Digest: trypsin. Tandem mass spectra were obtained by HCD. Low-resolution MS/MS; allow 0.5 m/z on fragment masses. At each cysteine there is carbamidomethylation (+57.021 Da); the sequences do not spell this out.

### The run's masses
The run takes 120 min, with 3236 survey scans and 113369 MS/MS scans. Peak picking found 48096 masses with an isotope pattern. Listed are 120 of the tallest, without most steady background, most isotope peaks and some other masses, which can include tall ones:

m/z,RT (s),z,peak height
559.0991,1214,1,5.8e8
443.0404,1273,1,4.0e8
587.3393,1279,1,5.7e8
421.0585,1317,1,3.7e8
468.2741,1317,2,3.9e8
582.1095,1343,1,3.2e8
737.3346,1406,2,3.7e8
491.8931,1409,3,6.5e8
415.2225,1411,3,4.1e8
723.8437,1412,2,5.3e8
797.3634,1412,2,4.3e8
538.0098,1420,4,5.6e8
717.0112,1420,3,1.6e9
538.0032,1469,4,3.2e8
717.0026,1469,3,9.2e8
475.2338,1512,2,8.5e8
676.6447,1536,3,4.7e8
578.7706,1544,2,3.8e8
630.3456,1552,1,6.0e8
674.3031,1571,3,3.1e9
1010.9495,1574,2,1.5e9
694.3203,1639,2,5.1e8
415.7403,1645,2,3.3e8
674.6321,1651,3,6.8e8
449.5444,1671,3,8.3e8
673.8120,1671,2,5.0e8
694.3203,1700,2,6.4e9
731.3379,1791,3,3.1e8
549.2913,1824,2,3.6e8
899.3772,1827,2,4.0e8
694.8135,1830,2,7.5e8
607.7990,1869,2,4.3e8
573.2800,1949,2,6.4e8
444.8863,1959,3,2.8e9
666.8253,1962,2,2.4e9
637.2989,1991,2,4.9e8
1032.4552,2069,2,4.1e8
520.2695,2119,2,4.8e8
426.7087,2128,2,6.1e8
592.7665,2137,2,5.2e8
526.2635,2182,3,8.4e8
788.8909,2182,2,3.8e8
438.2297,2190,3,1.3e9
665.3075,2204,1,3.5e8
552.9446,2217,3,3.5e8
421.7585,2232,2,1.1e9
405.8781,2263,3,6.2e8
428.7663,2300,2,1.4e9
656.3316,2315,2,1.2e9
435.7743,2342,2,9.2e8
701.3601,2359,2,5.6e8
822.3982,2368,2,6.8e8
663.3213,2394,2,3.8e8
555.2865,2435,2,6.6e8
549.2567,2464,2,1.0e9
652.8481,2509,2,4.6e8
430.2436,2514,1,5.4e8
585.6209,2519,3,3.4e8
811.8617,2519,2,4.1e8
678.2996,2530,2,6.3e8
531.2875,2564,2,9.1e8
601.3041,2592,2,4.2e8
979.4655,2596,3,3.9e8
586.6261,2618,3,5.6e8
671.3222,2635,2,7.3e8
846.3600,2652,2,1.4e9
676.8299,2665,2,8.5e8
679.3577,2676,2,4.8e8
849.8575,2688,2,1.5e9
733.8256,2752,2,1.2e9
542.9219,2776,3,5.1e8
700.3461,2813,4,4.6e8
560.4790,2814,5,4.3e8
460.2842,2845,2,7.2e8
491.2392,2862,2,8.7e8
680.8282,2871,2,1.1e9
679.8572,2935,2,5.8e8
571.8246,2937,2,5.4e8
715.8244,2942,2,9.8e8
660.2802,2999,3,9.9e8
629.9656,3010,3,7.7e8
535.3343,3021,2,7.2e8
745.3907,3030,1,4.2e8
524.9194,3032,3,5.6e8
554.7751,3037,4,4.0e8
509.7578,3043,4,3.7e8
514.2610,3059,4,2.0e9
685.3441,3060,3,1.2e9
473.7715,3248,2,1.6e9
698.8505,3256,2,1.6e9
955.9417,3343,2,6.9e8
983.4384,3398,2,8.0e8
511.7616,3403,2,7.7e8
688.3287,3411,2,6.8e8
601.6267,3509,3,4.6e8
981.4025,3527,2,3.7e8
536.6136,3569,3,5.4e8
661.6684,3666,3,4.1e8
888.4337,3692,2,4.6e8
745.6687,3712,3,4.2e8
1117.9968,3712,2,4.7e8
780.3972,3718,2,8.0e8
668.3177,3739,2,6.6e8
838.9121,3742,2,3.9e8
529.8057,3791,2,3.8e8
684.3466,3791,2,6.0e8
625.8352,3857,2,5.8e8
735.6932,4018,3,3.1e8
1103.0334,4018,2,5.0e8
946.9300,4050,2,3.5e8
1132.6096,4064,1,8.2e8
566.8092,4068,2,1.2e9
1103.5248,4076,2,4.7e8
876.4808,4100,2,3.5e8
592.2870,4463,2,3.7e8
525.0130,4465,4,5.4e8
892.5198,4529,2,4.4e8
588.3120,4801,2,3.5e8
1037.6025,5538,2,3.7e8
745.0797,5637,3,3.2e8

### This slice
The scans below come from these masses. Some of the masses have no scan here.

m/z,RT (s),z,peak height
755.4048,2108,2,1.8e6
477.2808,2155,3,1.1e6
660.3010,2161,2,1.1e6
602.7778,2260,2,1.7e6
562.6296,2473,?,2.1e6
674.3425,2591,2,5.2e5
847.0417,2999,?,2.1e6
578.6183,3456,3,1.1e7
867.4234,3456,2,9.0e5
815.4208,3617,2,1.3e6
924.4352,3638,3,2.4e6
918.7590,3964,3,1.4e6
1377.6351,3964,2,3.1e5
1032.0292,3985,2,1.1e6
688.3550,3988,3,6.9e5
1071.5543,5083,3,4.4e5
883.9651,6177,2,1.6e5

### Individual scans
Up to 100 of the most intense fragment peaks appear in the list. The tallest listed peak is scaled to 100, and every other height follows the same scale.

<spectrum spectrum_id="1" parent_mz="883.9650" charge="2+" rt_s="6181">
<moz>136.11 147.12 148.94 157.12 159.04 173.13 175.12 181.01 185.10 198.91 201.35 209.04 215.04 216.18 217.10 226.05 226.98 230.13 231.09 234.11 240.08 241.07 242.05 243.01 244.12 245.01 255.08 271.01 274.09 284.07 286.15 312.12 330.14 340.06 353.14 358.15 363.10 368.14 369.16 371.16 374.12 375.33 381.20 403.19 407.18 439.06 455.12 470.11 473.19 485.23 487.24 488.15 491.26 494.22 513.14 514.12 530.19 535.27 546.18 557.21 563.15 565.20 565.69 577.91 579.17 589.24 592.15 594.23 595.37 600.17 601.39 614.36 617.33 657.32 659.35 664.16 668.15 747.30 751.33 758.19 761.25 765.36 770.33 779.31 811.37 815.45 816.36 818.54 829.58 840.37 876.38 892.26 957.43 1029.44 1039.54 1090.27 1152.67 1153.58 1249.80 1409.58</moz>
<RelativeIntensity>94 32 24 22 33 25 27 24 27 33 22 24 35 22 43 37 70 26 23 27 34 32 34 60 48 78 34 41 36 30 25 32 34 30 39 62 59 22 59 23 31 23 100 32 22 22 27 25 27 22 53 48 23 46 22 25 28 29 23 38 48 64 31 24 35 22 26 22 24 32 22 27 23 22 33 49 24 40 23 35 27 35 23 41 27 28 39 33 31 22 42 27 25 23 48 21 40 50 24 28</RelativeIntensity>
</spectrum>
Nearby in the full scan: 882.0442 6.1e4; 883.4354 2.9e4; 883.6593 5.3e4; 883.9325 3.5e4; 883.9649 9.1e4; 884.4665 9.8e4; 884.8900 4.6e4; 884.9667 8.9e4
Proposed sequence: EDIEQLFLDVALFSK [confident]
Explained peaks:
m/z 147.12: y1
m/z 217.10: a2
m/z 226.98: b2-H2O
m/z 234.11: y2
m/z 245.01: b2
m/z 330.14: a3
m/z 340.06: b3-H2O
m/z 358.15: b3
m/z 381.20: y3
m/z 487.24: b4
m/z 494.22: y4
m/z 565.20: y5
m/z 664.16: y6
m/z 779.31: y7
m/z 892.26: y8
m/z 1039.54: y9
m/z 1152.67: y10
m/z 1409.58: y12

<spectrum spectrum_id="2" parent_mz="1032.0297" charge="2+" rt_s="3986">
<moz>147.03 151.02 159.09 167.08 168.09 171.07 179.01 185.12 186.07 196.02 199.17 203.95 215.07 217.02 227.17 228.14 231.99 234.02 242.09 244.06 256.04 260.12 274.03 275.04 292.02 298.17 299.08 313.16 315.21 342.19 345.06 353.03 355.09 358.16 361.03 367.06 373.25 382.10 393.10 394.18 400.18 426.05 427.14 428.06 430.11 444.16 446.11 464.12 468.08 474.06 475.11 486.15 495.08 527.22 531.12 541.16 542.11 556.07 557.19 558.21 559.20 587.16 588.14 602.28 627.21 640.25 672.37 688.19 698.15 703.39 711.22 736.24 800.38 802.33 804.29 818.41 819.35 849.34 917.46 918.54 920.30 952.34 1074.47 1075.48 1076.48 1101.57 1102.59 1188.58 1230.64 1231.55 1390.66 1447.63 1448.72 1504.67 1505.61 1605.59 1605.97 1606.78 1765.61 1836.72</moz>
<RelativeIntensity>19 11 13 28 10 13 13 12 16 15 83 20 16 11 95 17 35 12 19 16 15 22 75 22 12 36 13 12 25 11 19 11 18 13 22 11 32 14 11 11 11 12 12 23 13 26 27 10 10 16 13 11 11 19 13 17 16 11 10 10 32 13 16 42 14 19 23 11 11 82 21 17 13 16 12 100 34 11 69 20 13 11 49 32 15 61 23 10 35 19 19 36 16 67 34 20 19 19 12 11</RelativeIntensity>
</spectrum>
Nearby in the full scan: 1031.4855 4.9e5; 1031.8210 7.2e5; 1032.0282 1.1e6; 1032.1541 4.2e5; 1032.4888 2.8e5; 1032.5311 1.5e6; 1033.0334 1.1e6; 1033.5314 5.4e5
Proposed sequence: IIACTGGCEALVDTGTALIK [confident]
Explained peaks:
m/z 147.03: y1
m/z 199.17: a2
m/z 227.17: b2
m/z 242.09: y2-H2O
m/z 260.12: y2
m/z 298.17: b3
m/z 373.25: y3
m/z 430.11: a4
m/z 444.16: y4
m/z 541.16: b5-H2O
m/z 559.20: b5
m/z 602.28: y6
m/z 703.39: y7
m/z 800.38: y8-H2O
m/z 818.41: y8
m/z 819.35: y8 isotope
m/z 917.46: y9
m/z 918.54: y9 isotope
m/z 1101.57: y11
m/z 1102.59: y11 isotope
m/z 1230.64: y12
m/z 1231.55: y12 isotope
m/z 1390.66: y13
m/z 1447.63: y14
m/z 1448.72: y14 isotope
m/z 1504.67: y15
m/z 1505.61: y15 isotope
m/z 1836.72: y18

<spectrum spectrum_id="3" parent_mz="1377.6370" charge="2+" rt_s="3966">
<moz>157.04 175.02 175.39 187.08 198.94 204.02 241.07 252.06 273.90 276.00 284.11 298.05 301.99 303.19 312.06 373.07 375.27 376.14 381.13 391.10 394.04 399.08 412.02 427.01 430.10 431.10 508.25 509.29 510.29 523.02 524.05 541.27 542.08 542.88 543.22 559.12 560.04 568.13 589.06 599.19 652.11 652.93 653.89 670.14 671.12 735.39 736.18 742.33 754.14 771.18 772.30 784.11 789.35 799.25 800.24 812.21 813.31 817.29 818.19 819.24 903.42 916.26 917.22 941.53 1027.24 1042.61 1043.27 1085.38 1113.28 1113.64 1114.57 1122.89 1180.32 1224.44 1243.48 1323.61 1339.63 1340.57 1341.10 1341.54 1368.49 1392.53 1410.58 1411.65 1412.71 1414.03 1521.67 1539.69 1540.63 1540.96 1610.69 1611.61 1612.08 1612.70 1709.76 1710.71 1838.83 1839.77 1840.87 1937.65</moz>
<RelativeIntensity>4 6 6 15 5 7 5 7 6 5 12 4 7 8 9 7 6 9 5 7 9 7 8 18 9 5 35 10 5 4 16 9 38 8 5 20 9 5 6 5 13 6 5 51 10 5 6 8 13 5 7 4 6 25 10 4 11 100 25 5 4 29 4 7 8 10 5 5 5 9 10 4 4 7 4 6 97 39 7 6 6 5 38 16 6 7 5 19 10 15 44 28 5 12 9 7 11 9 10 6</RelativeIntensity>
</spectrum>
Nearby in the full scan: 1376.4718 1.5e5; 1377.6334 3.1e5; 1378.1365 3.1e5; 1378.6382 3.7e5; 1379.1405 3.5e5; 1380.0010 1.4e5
Proposed sequence: [Gln->pyro-Glu]-QEGEDQFVEVAEAPEATQASFPVHR [confident]
Explained peaks:
m/z 157.04: y1-H2O
m/z 175.02: y1
m/z 241.07: b2
m/z 298.05: b3
m/z 312.06: y2
m/z 394.04: y3-NH3
m/z 399.08: a4
m/z 427.01: b4
m/z 508.25: y4
m/z 509.29: y4 isotope
m/z 524.05: b5-H2O
m/z 542.08: b5
m/z 542.88: b5 isotope
m/z 652.11: b6-H2O
m/z 652.93: b6-H2O isotope
m/z 670.14: b6
m/z 671.12: b6 isotope
m/z 742.33: y6
m/z 789.35: a7
m/z 799.25: b7-H2O
m/z 813.31: y7
m/z 817.29: b7
m/z 818.19: b7 isotope
m/z 916.26: b8
m/z 917.22: b8 isotope
m/z 941.53: y8
m/z 1027.24: b9-H2O
m/z 1113.64: y10
m/z 1224.44: y11-H2O
m/z 1339.63: y12
m/z 1340.57: y12 isotope
m/z 1392.53: y13-H2O
m/z 1410.58: y13
m/z 1411.65: y13 isotope
m/z 1521.67: y14-H2O
m/z 1539.69: y14
m/z 1540.63: y14 isotope
m/z 1610.69: y15
m/z 1611.61: y15 isotope
m/z 1709.76: y16
m/z 1710.71: y16 isotope
m/z 1838.83: y17
m/z 1839.77: y17 isotope

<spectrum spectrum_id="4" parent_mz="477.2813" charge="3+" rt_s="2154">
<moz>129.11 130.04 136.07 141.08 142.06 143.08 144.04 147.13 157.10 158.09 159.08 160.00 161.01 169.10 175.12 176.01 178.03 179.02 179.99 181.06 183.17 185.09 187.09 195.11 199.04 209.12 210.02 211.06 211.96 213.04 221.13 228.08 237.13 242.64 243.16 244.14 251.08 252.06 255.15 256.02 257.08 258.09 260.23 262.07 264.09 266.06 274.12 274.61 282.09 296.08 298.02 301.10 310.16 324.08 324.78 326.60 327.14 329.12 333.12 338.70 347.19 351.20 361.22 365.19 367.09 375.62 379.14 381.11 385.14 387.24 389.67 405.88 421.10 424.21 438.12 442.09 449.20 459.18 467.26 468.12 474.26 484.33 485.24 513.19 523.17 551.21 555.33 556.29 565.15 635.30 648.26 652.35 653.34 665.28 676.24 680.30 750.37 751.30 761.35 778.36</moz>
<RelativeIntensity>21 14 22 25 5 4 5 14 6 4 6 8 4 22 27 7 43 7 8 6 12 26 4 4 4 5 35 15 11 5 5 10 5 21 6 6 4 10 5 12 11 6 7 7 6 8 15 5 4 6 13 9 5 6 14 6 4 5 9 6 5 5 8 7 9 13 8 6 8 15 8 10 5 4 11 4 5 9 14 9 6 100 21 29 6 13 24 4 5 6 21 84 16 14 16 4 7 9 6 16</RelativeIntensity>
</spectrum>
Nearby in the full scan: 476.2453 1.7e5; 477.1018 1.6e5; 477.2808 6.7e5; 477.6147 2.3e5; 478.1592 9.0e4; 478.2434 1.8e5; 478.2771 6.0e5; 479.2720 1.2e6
Proposed sequence: KVHNEGLPAPIVR [confident]
Explained peaks:
m/z 157.10: y1-H2O
m/z 175.12: y1
m/z 183.17: b3 2+
m/z 210.02: b2-H2O
m/z 228.08: b2
m/z 242.64: y4 2+
m/z 274.12: y2
m/z 333.12: b6 2+
m/z 347.19: b3-H2O
m/z 365.19: b3
m/z 387.24: y3
m/z 389.67: b7 2+
m/z 438.12: b8 2+
m/z 467.26: y4-NH3 or y9-H2O 2+
m/z 484.33: y4
m/z 485.24: y4 isotope
m/z 555.33: y5
m/z 556.29: y5 isotope
m/z 652.35: y6
m/z 653.34: y6 isotope
m/z 665.28: b6
m/z 778.36: b7

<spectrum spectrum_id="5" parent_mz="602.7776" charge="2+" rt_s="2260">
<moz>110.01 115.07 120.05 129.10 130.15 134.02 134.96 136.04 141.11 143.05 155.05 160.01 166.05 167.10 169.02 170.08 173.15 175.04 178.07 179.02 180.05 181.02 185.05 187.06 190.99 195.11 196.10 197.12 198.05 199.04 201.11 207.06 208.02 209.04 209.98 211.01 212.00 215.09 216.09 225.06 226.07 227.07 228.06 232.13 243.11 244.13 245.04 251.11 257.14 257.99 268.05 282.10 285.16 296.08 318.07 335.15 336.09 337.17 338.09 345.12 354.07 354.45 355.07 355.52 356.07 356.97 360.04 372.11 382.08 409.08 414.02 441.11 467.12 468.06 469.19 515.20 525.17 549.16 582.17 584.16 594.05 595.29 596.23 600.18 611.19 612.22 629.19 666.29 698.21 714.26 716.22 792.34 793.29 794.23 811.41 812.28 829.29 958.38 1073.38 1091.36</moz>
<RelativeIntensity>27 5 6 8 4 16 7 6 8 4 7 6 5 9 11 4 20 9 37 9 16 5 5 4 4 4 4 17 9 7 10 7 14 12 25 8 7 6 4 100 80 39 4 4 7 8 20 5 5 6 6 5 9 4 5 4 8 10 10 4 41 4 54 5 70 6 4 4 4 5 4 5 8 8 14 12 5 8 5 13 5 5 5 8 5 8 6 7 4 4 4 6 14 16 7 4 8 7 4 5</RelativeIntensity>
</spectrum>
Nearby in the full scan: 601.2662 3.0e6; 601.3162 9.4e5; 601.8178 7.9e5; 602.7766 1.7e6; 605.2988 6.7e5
Proposed sequence: LSQEFHSLED [possible]
Explained peaks:
m/z 110.01: Imm-H
m/z 120.05: Imm-F
m/z 134.02: y1
m/z 173.15: a2
m/z 201.11: b2
m/z 245.04: y2-H2O
m/z 441.11: b4-NH3
m/z 582.17: y5-H2O
m/z 600.18: y5
m/z 811.41: b7-H2O
m/z 829.29: b7
m/z 1073.38: y9-H2O

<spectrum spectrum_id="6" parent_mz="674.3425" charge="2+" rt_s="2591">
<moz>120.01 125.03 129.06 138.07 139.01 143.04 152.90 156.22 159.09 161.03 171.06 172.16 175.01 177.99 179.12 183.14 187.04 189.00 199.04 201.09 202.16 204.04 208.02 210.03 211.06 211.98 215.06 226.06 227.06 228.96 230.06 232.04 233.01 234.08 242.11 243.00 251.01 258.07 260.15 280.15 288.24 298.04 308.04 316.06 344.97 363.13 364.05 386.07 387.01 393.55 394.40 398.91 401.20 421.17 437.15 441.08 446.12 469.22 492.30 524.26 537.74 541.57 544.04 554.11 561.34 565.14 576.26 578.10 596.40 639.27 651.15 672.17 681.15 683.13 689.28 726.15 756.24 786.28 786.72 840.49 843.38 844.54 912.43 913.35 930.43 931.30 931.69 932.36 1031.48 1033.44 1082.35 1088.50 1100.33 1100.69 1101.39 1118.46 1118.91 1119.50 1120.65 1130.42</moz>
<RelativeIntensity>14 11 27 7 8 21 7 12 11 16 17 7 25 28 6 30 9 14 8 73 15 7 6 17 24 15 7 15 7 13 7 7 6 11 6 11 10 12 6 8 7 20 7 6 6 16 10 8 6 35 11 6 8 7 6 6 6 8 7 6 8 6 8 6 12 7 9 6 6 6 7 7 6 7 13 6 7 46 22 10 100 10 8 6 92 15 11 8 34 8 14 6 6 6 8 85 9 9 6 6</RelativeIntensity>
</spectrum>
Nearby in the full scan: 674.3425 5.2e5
Proposed sequence: EVSTSGPQCLLR with an M+1 precursor [confident]
Explained peaks:
m/z 175.01: y1
m/z 201.09: a2
m/z 211.06: b2-H2O
m/z 228.96: b2
m/z 298.04: b3-H2O
m/z 316.06: b3
m/z 393.55: y6 2+
m/z 401.20: y3
m/z 561.34: y4
m/z 689.28: y5
m/z 786.28: y6 or b8
m/z 843.38: y7
m/z 844.54: y7 isotope
m/z 912.43: y8-H2O
m/z 930.43: y8
m/z 931.30: y8 isotope
m/z 1031.48: y9
m/z 1101.39: y10-NH3
m/z 1118.46: y10

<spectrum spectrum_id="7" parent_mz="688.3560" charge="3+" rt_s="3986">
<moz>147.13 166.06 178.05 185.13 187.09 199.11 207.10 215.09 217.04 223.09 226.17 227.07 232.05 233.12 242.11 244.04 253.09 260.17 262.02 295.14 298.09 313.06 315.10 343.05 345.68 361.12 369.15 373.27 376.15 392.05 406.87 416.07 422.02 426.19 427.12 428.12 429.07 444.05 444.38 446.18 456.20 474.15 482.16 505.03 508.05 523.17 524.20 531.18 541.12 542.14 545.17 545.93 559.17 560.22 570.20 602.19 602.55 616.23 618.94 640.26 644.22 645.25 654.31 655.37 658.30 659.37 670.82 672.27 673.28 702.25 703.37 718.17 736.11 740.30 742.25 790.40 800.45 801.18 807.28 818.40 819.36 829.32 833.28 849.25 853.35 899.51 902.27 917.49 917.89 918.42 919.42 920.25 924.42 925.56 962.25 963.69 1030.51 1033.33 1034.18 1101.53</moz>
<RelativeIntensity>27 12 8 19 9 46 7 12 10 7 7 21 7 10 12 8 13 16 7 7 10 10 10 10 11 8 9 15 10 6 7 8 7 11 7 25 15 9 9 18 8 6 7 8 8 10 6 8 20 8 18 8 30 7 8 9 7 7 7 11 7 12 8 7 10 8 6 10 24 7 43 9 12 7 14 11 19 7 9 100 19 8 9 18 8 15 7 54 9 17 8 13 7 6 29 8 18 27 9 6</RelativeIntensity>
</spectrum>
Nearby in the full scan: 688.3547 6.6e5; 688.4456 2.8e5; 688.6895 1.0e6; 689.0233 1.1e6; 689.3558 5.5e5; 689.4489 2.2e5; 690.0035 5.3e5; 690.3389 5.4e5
The same neutral mass as scan 2, in a different charge state and at about the same time. Shared peaks include that scan's y2, y3, y4, y6, y7, y8, y9 and y11.
Proposed sequence: IIACTGGCEALVDTGTALIK [confident]
Explained peaks:
m/z 147.13: y1
m/z 187.09: y3 2+
m/z 199.11: a2
m/z 227.07: b2
m/z 242.11: y2-H2O
m/z 260.17: y2
m/z 298.09: b3
m/z 373.27: y3
m/z 444.38: y4
m/z 545.17: y5
m/z 559.17: b5
m/z 560.22: b5 isotope
m/z 602.19: y6
m/z 616.23: b6
m/z 645.25: a7
m/z 673.28: b7
m/z 703.37: y7
m/z 818.40: y8
m/z 819.36: y8 isotope
m/z 833.28: b8
m/z 917.49: y9
m/z 962.25: b9
m/z 1030.51: y10
m/z 1033.33: b10
m/z 1034.18: b10 isotope
m/z 1101.53: y11

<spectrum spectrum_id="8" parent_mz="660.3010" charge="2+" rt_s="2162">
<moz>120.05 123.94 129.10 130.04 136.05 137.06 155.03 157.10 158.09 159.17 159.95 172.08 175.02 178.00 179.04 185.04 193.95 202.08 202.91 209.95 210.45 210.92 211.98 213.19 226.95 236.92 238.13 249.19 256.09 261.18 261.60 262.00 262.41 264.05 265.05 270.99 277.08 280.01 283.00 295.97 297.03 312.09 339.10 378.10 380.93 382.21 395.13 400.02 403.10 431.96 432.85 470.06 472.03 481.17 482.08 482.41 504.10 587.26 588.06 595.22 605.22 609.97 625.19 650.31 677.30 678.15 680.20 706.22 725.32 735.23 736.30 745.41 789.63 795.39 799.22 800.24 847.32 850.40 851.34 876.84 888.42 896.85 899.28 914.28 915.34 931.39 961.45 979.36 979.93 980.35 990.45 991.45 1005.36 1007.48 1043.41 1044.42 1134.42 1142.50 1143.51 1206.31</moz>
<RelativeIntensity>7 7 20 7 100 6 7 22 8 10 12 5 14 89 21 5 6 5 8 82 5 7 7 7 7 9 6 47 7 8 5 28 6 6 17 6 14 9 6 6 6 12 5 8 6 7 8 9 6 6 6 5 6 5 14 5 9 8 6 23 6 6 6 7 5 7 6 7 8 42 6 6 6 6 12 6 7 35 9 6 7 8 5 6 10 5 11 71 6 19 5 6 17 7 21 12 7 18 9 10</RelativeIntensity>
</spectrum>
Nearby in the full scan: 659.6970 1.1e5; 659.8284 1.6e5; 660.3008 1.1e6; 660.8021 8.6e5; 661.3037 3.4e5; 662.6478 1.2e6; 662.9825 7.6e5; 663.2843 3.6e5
Proposed sequence: IYEDGM[Oxidation]LSYGR [confident]
Explained peaks:
m/z 136.05: Imm-Y
m/z 157.10: y1-H2O
m/z 175.02: y1
m/z 249.19: a2
m/z 277.08: b2
m/z 395.13: y3
m/z 400.02: y7 2+
m/z 482.08: y4
m/z 504.10: b4-NH3
m/z 595.22: y5
m/z 799.22: y7
m/z 800.24: y7 isotope
m/z 914.28: y8
m/z 1043.41: y9
m/z 1044.42: y9 isotope
m/z 1206.31: y10

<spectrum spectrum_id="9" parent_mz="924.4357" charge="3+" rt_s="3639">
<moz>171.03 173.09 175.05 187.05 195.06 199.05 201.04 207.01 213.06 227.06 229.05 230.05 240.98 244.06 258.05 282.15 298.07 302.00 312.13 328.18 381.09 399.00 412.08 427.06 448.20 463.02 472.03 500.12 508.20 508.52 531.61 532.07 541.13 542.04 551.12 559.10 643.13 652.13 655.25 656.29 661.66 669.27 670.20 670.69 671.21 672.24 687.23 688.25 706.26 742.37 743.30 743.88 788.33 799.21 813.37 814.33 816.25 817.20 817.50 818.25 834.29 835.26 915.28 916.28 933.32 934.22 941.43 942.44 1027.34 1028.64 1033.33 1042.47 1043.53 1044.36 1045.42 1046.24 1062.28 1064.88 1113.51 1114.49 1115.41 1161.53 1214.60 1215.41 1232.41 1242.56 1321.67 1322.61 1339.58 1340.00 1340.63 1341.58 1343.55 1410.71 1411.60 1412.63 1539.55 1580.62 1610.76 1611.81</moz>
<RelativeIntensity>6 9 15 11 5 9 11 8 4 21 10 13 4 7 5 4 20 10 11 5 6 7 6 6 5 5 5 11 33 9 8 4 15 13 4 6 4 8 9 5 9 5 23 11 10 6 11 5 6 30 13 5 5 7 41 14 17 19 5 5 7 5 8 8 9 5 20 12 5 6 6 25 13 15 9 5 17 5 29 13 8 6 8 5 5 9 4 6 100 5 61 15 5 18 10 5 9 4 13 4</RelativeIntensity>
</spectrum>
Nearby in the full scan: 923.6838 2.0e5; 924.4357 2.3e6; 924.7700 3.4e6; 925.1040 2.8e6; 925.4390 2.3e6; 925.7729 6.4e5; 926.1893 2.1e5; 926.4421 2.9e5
Against scan 3, this peptide measures about 17.03 Da heavier. Shared peaks include that scan's y6, y7, y8, y10, y12, y13, y14 and y15. Moved by the same mass: that scan's b2 to 258.05, b5 to 559.10, b6 to 687.23, b7 to 834.29, b8 to 933.32.
Proposed sequence: QEGEDQFVEVAEAPEATQASFPVHR [confident]
Explained peaks:
m/z 175.05: y1
m/z 230.05: a2
m/z 240.98: b2-NH3
m/z 258.05: b2
m/z 298.07: b3-NH3
m/z 312.13: y2
m/z 328.18: y5 2+
m/z 427.06: b4-NH3
m/z 508.20: y4
m/z 541.13: b5-H2O
m/z 559.10: b5
m/z 655.25: y5
m/z 656.29: y5 isotope
m/z 669.27: b6-H2O
m/z 670.69: y12 2+
m/z 687.23: b6
m/z 688.25: b6 isotope
m/z 742.37: y6
m/z 743.30: y6 isotope
m/z 813.37: y7
m/z 814.33: y7 isotope
m/z 816.25: b7-H2O
m/z 817.20: b7-NH3
m/z 834.29: b7
m/z 915.28: b8-H2O
m/z 916.28: b8-NH3 or b17 2+
m/z 933.32: b8
m/z 934.22: b8 isotope
m/z 941.43: y8
m/z 942.44: y8 isotope
m/z 1042.47: y9
m/z 1043.53: y9 isotope
m/z 1044.36: b9-H2O
m/z 1045.42: b9-H2O isotope
m/z 1062.28: b9
m/z 1113.51: y10
m/z 1114.49: y10 isotope
m/z 1161.53: b10
m/z 1232.41: b11
m/z 1242.56: y11
m/z 1339.58: y12
m/z 1343.55: b12-H2O
m/z 1410.71: y13
m/z 1411.60: y13 isotope
m/z 1539.55: y14
m/z 1610.76: y15
m/z 1611.81: y15 isotope

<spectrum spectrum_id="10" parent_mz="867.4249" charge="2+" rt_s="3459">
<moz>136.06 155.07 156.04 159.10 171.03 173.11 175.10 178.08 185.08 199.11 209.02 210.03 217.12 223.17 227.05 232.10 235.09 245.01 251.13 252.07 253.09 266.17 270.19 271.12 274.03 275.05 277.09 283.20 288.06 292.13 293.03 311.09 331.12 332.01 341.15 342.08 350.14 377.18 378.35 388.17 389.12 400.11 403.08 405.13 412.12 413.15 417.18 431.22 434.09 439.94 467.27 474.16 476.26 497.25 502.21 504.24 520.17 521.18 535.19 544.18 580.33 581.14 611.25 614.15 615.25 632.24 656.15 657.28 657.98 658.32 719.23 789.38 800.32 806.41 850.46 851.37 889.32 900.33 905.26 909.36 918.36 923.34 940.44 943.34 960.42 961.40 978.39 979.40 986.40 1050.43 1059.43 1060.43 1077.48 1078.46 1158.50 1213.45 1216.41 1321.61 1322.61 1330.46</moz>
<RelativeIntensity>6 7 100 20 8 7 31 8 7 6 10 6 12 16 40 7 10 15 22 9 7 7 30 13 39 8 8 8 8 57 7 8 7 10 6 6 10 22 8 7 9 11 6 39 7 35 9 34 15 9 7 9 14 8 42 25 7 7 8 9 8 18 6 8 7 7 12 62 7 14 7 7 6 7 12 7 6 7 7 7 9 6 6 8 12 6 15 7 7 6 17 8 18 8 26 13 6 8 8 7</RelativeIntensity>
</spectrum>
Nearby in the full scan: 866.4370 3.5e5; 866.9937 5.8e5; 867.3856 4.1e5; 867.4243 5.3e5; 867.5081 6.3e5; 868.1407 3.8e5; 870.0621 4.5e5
Proposed sequence: GPHLVQSDGSVPFWAH [confident]
Explained peaks:
m/z 155.07: b2
m/z 156.04: y1
m/z 159.10: Imm-W
m/z 209.02: y2-H2O
m/z 227.05: y2
m/z 274.03: b3-H2O
m/z 292.13: b3
m/z 377.18: a4
m/z 405.13: b4
m/z 413.15: y3
m/z 476.26: a5
m/z 504.24: b5
m/z 632.24: b6
m/z 657.28: y5
m/z 719.23: b7
m/z 806.41: a8
m/z 900.33: y8
m/z 960.42: b10-H2O
m/z 978.39: b10
m/z 979.40: b10 isotope
m/z 1059.43: b11-H2O
m/z 1077.48: b11
m/z 1078.46: b11 isotope
m/z 1213.45: y11-NH3
m/z 1321.61: b13
m/z 1322.61: b13 isotope

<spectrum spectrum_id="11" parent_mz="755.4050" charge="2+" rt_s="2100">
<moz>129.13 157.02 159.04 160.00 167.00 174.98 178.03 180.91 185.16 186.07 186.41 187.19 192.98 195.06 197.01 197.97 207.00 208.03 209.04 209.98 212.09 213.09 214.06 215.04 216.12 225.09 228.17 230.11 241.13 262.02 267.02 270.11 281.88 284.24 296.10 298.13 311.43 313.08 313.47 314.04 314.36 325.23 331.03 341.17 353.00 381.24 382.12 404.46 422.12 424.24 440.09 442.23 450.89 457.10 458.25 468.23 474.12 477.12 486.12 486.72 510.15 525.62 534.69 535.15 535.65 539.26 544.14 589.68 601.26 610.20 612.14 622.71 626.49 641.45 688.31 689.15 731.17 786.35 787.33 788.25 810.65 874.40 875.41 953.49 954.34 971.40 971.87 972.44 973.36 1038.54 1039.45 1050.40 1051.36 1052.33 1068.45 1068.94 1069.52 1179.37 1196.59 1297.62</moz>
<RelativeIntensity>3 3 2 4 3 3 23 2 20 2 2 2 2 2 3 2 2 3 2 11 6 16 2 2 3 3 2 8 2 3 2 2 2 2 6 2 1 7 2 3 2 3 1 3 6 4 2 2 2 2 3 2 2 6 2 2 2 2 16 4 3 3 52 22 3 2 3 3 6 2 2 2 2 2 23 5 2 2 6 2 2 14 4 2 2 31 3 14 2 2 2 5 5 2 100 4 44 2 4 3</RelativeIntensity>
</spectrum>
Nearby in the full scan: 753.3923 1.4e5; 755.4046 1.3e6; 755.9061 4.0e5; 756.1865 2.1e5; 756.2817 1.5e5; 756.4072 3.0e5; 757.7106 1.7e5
Proposed sequence: VLTQPPSVSGSPGQR [confident]
Explained peaks:
m/z 157.02: y1-H2O
m/z 174.98: y1
m/z 185.16: a2
m/z 213.09: b2
m/z 296.10: b3-H2O
m/z 424.24: b4-H2O
m/z 440.09: y4-NH3
m/z 442.23: b4
m/z 457.10: y4
m/z 458.25: y4 isotope
m/z 486.12: y10 2+
m/z 534.69: y11 2+
m/z 539.26: b5
m/z 544.14: y5
m/z 601.26: y6
m/z 688.31: y7
m/z 689.15: y7 isotope
m/z 787.33: y8
m/z 788.25: y8 isotope
m/z 874.40: y9
m/z 875.41: y9 isotope
m/z 953.49: y10-H2O
m/z 971.40: y10
m/z 1050.40: y11-H2O
m/z 1068.45: y11
m/z 1196.59: y12
m/z 1297.62: y13

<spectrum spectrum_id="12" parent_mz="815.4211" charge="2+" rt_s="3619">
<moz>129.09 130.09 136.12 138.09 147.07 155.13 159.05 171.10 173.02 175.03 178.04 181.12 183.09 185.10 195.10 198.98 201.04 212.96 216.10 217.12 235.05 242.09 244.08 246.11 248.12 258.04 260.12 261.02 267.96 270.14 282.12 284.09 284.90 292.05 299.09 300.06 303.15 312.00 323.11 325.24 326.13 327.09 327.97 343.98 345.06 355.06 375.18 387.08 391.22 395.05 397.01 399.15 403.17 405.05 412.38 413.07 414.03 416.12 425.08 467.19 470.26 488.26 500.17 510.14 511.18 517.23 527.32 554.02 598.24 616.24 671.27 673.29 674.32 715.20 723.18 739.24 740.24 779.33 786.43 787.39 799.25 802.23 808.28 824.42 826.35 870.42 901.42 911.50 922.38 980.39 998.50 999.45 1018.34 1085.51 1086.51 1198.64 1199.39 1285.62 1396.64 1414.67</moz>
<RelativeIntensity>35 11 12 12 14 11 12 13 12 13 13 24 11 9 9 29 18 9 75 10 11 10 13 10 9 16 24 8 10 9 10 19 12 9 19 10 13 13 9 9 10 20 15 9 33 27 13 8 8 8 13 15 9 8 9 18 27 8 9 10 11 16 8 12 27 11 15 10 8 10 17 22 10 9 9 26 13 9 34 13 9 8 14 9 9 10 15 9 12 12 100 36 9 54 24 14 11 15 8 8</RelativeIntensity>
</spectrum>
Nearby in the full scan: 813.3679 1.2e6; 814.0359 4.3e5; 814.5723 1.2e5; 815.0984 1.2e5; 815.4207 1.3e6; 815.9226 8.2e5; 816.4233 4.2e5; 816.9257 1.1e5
Proposed sequence: SQESLSPDLGQLDLK [confident]
Explained peaks:
m/z 129.09: y1-H2O
m/z 147.07: y1
m/z 198.98: b2-NH3
m/z 216.10: b2
m/z 242.09: y2-H2O
m/z 260.12: y2
m/z 327.09: b3-H2O
m/z 345.06: b3
m/z 375.18: y3
m/z 414.03: b4-H2O
m/z 470.26: y4-H2O
m/z 488.26: y4
m/z 517.23: a5
m/z 598.24: y5-H2O
m/z 616.24: y5
m/z 673.29: y6
m/z 674.32: y6 isotope
m/z 786.43: y7
m/z 787.39: y7 isotope
m/z 826.35: b8-H2O
m/z 901.42: y8
m/z 998.50: y9
m/z 999.45: y9 isotope
m/z 1085.51: y10
m/z 1086.51: y10 isotope
m/z 1198.64: y11
m/z 1285.62: y12
m/z 1396.64: y13-H2O
m/z 1414.67: y13

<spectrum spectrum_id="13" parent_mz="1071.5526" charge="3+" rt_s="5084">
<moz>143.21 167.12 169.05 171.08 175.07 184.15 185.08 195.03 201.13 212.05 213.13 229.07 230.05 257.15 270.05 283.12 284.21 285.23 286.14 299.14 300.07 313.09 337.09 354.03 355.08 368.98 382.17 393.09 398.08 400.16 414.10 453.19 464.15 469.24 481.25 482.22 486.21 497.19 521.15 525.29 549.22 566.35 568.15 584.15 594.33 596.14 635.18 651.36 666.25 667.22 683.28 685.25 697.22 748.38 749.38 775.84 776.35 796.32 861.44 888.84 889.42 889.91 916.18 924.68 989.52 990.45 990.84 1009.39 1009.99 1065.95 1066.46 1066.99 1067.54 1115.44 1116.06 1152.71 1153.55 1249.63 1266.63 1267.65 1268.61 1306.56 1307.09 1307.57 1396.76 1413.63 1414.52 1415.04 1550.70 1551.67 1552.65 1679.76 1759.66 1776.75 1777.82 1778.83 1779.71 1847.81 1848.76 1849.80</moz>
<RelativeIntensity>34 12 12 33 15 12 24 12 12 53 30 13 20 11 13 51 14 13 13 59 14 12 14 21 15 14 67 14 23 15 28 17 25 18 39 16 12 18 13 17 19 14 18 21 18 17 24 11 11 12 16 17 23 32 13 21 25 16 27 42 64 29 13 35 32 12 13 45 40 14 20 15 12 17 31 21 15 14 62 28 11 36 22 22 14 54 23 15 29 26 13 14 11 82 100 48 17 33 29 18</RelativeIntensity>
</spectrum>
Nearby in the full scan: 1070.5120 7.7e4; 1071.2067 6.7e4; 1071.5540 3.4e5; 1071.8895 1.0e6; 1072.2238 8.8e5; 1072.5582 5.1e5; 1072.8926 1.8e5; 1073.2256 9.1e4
Proposed sequence: GIQTSDPNAVVIGLAPEHFNYQILNQAFR [confident]
Explained peaks:
m/z 143.21: a2
m/z 171.08: b2
m/z 175.07: y1
m/z 299.14: b3
m/z 382.17: b4-H2O
m/z 393.09: y3
m/z 400.16: b4
m/z 469.24: b5-H2O
m/z 521.15: y4
m/z 584.15: b6-H2O
m/z 635.18: y5
m/z 683.28: b14 2+
m/z 748.38: y6
m/z 749.38: y6 isotope
m/z 775.84: y12 2+
m/z 796.32: b8-NH3
m/z 861.44: y7
m/z 889.42: y14 2+
m/z 924.68: y15 2+
m/z 989.52: y8
m/z 990.45: y8 isotope
m/z 1009.39: y17 2+
m/z 1116.06: y19 2+
m/z 1152.71: y9
m/z 1153.55: y9 isotope
m/z 1249.63: y10-NH3
m/z 1266.63: y10
m/z 1267.65: y10 isotope
m/z 1306.56: y23 2+
m/z 1413.63: y11
m/z 1414.52: y11 isotope
m/z 1550.70: y12
m/z 1551.67: y12 isotope
m/z 1679.76: y13
m/z 1776.75: y14
m/z 1777.82: y14 isotope
m/z 1847.81: y15
m/z 1848.76: y15 isotope

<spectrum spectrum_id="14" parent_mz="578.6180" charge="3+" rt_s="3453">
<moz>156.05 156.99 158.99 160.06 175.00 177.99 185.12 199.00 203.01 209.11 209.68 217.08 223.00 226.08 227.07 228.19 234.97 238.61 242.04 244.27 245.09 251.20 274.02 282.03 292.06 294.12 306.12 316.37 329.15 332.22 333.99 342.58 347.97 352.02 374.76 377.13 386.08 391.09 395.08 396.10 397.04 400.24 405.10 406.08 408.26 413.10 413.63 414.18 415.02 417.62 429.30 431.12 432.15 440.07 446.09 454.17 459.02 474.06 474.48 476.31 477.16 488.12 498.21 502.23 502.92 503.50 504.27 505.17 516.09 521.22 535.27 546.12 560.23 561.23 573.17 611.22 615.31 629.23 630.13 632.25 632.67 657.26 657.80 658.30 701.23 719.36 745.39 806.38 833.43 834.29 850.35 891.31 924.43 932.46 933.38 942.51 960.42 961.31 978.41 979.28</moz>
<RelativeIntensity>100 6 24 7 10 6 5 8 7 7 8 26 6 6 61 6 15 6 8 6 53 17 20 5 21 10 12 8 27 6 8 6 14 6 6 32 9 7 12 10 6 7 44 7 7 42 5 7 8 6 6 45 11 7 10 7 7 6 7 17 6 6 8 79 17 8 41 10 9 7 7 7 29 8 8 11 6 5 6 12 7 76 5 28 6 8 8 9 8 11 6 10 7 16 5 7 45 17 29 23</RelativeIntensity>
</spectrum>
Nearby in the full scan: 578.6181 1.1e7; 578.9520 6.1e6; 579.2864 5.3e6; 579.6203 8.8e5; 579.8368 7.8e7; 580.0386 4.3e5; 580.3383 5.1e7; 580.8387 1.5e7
The same neutral mass as scan 10, at another charge and at about the same time. The peaks in common include scan 10's b5, b6, b7, b10, y1, y2, y3 and y5.
Proposed sequence: GPHLVQSDGSVPFWAH [confident]
Explained peaks:
m/z 156.05: y1
m/z 158.99: Imm-W
m/z 227.07: y2
m/z 274.02: b3-H2O
m/z 292.06: b3
m/z 329.15: y5 2+
m/z 405.10: b4
m/z 406.08: b4 isotope
m/z 413.10: y3
m/z 417.62: b8 2+
m/z 446.09: b9 2+
m/z 504.27: b5
m/z 505.17: b5 isotope
m/z 560.23: y4
m/z 561.23: y4 isotope
m/z 615.31: b6-NH3
m/z 632.25: b6
m/z 657.26: y5
m/z 719.36: b7
m/z 834.29: b8
m/z 891.31: b9
m/z 960.42: b10-H2O
m/z 961.31: b10-H2O isotope
m/z 978.41: b10

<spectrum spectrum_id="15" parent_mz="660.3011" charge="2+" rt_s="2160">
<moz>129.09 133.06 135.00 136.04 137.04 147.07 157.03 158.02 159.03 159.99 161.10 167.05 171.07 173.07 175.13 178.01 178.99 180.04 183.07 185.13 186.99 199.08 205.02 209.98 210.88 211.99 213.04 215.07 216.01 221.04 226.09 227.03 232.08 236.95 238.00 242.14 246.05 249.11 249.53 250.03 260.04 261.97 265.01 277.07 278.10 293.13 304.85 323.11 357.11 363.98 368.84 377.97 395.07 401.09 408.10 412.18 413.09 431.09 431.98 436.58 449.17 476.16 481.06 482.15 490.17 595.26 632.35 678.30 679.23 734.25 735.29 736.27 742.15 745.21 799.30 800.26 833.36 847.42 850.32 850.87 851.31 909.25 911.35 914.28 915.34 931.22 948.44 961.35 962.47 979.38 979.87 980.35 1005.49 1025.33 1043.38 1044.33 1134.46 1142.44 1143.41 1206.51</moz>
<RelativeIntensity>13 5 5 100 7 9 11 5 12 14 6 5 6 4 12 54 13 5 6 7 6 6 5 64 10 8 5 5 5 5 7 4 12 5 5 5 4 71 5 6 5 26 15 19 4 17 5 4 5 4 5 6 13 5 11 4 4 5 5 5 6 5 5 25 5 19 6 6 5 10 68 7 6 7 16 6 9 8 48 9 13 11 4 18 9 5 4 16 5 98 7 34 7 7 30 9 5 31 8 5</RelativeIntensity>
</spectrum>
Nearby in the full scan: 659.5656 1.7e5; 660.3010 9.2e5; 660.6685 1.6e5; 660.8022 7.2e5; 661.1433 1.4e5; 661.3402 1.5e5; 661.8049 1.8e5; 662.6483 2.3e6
The same precursor as scan 8 and at about the same time. Shared peaks include that scan's y1, y3, y4, y5, y7, y8, y9 and y10.
Proposed sequence: IYEDGM[Oxidation]LSYGR [confident]
Explained peaks:
m/z 136.04: Imm-Y
m/z 157.03: y1-H2O
m/z 175.13: y1
m/z 215.07: y2-NH3
m/z 232.08: y2
m/z 249.11: a2
m/z 277.07: b2
m/z 395.07: y3
m/z 482.15: y4
m/z 595.26: y5
m/z 799.30: y7
m/z 800.26: y7 isotope
m/z 914.28: y8
m/z 915.34: y8 isotope
m/z 1025.33: y9-H2O
m/z 1043.38: y9
m/z 1044.33: y9 isotope
m/z 1206.51: y10

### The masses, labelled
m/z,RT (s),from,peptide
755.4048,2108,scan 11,VLTQPPSVSGSPGQR
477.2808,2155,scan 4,KVHNEGLPAPIVR
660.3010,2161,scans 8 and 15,IYEDGM[Oxidation]LSYGR
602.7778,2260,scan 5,LSQEFHSLED (uncertain)
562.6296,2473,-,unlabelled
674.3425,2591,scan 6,EVSTSGPQCLLR with an M+1 precursor
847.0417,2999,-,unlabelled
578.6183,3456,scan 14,GPHLVQSDGSVPFWAH
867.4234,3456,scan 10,GPHLVQSDGSVPFWAH
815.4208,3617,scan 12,SQESLSPDLGQLDLK
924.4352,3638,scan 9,QEGEDQFVEVAEAPEATQASFPVHR
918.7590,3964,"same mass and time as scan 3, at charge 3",[Gln->pyro-Glu]-QEGEDQFVEVAEAPEATQASFPVHR
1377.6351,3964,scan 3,[Gln->pyro-Glu]-QEGEDQFVEVAEAPEATQASFPVHR
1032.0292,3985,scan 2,IIACTGGCEALVDTGTALIK
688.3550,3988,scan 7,IIACTGGCEALVDTGTALIK
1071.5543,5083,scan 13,GIQTSDPNAVVIGLAPEHFNYQILNQAFR
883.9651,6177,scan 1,EDIEQLFLDVALFSK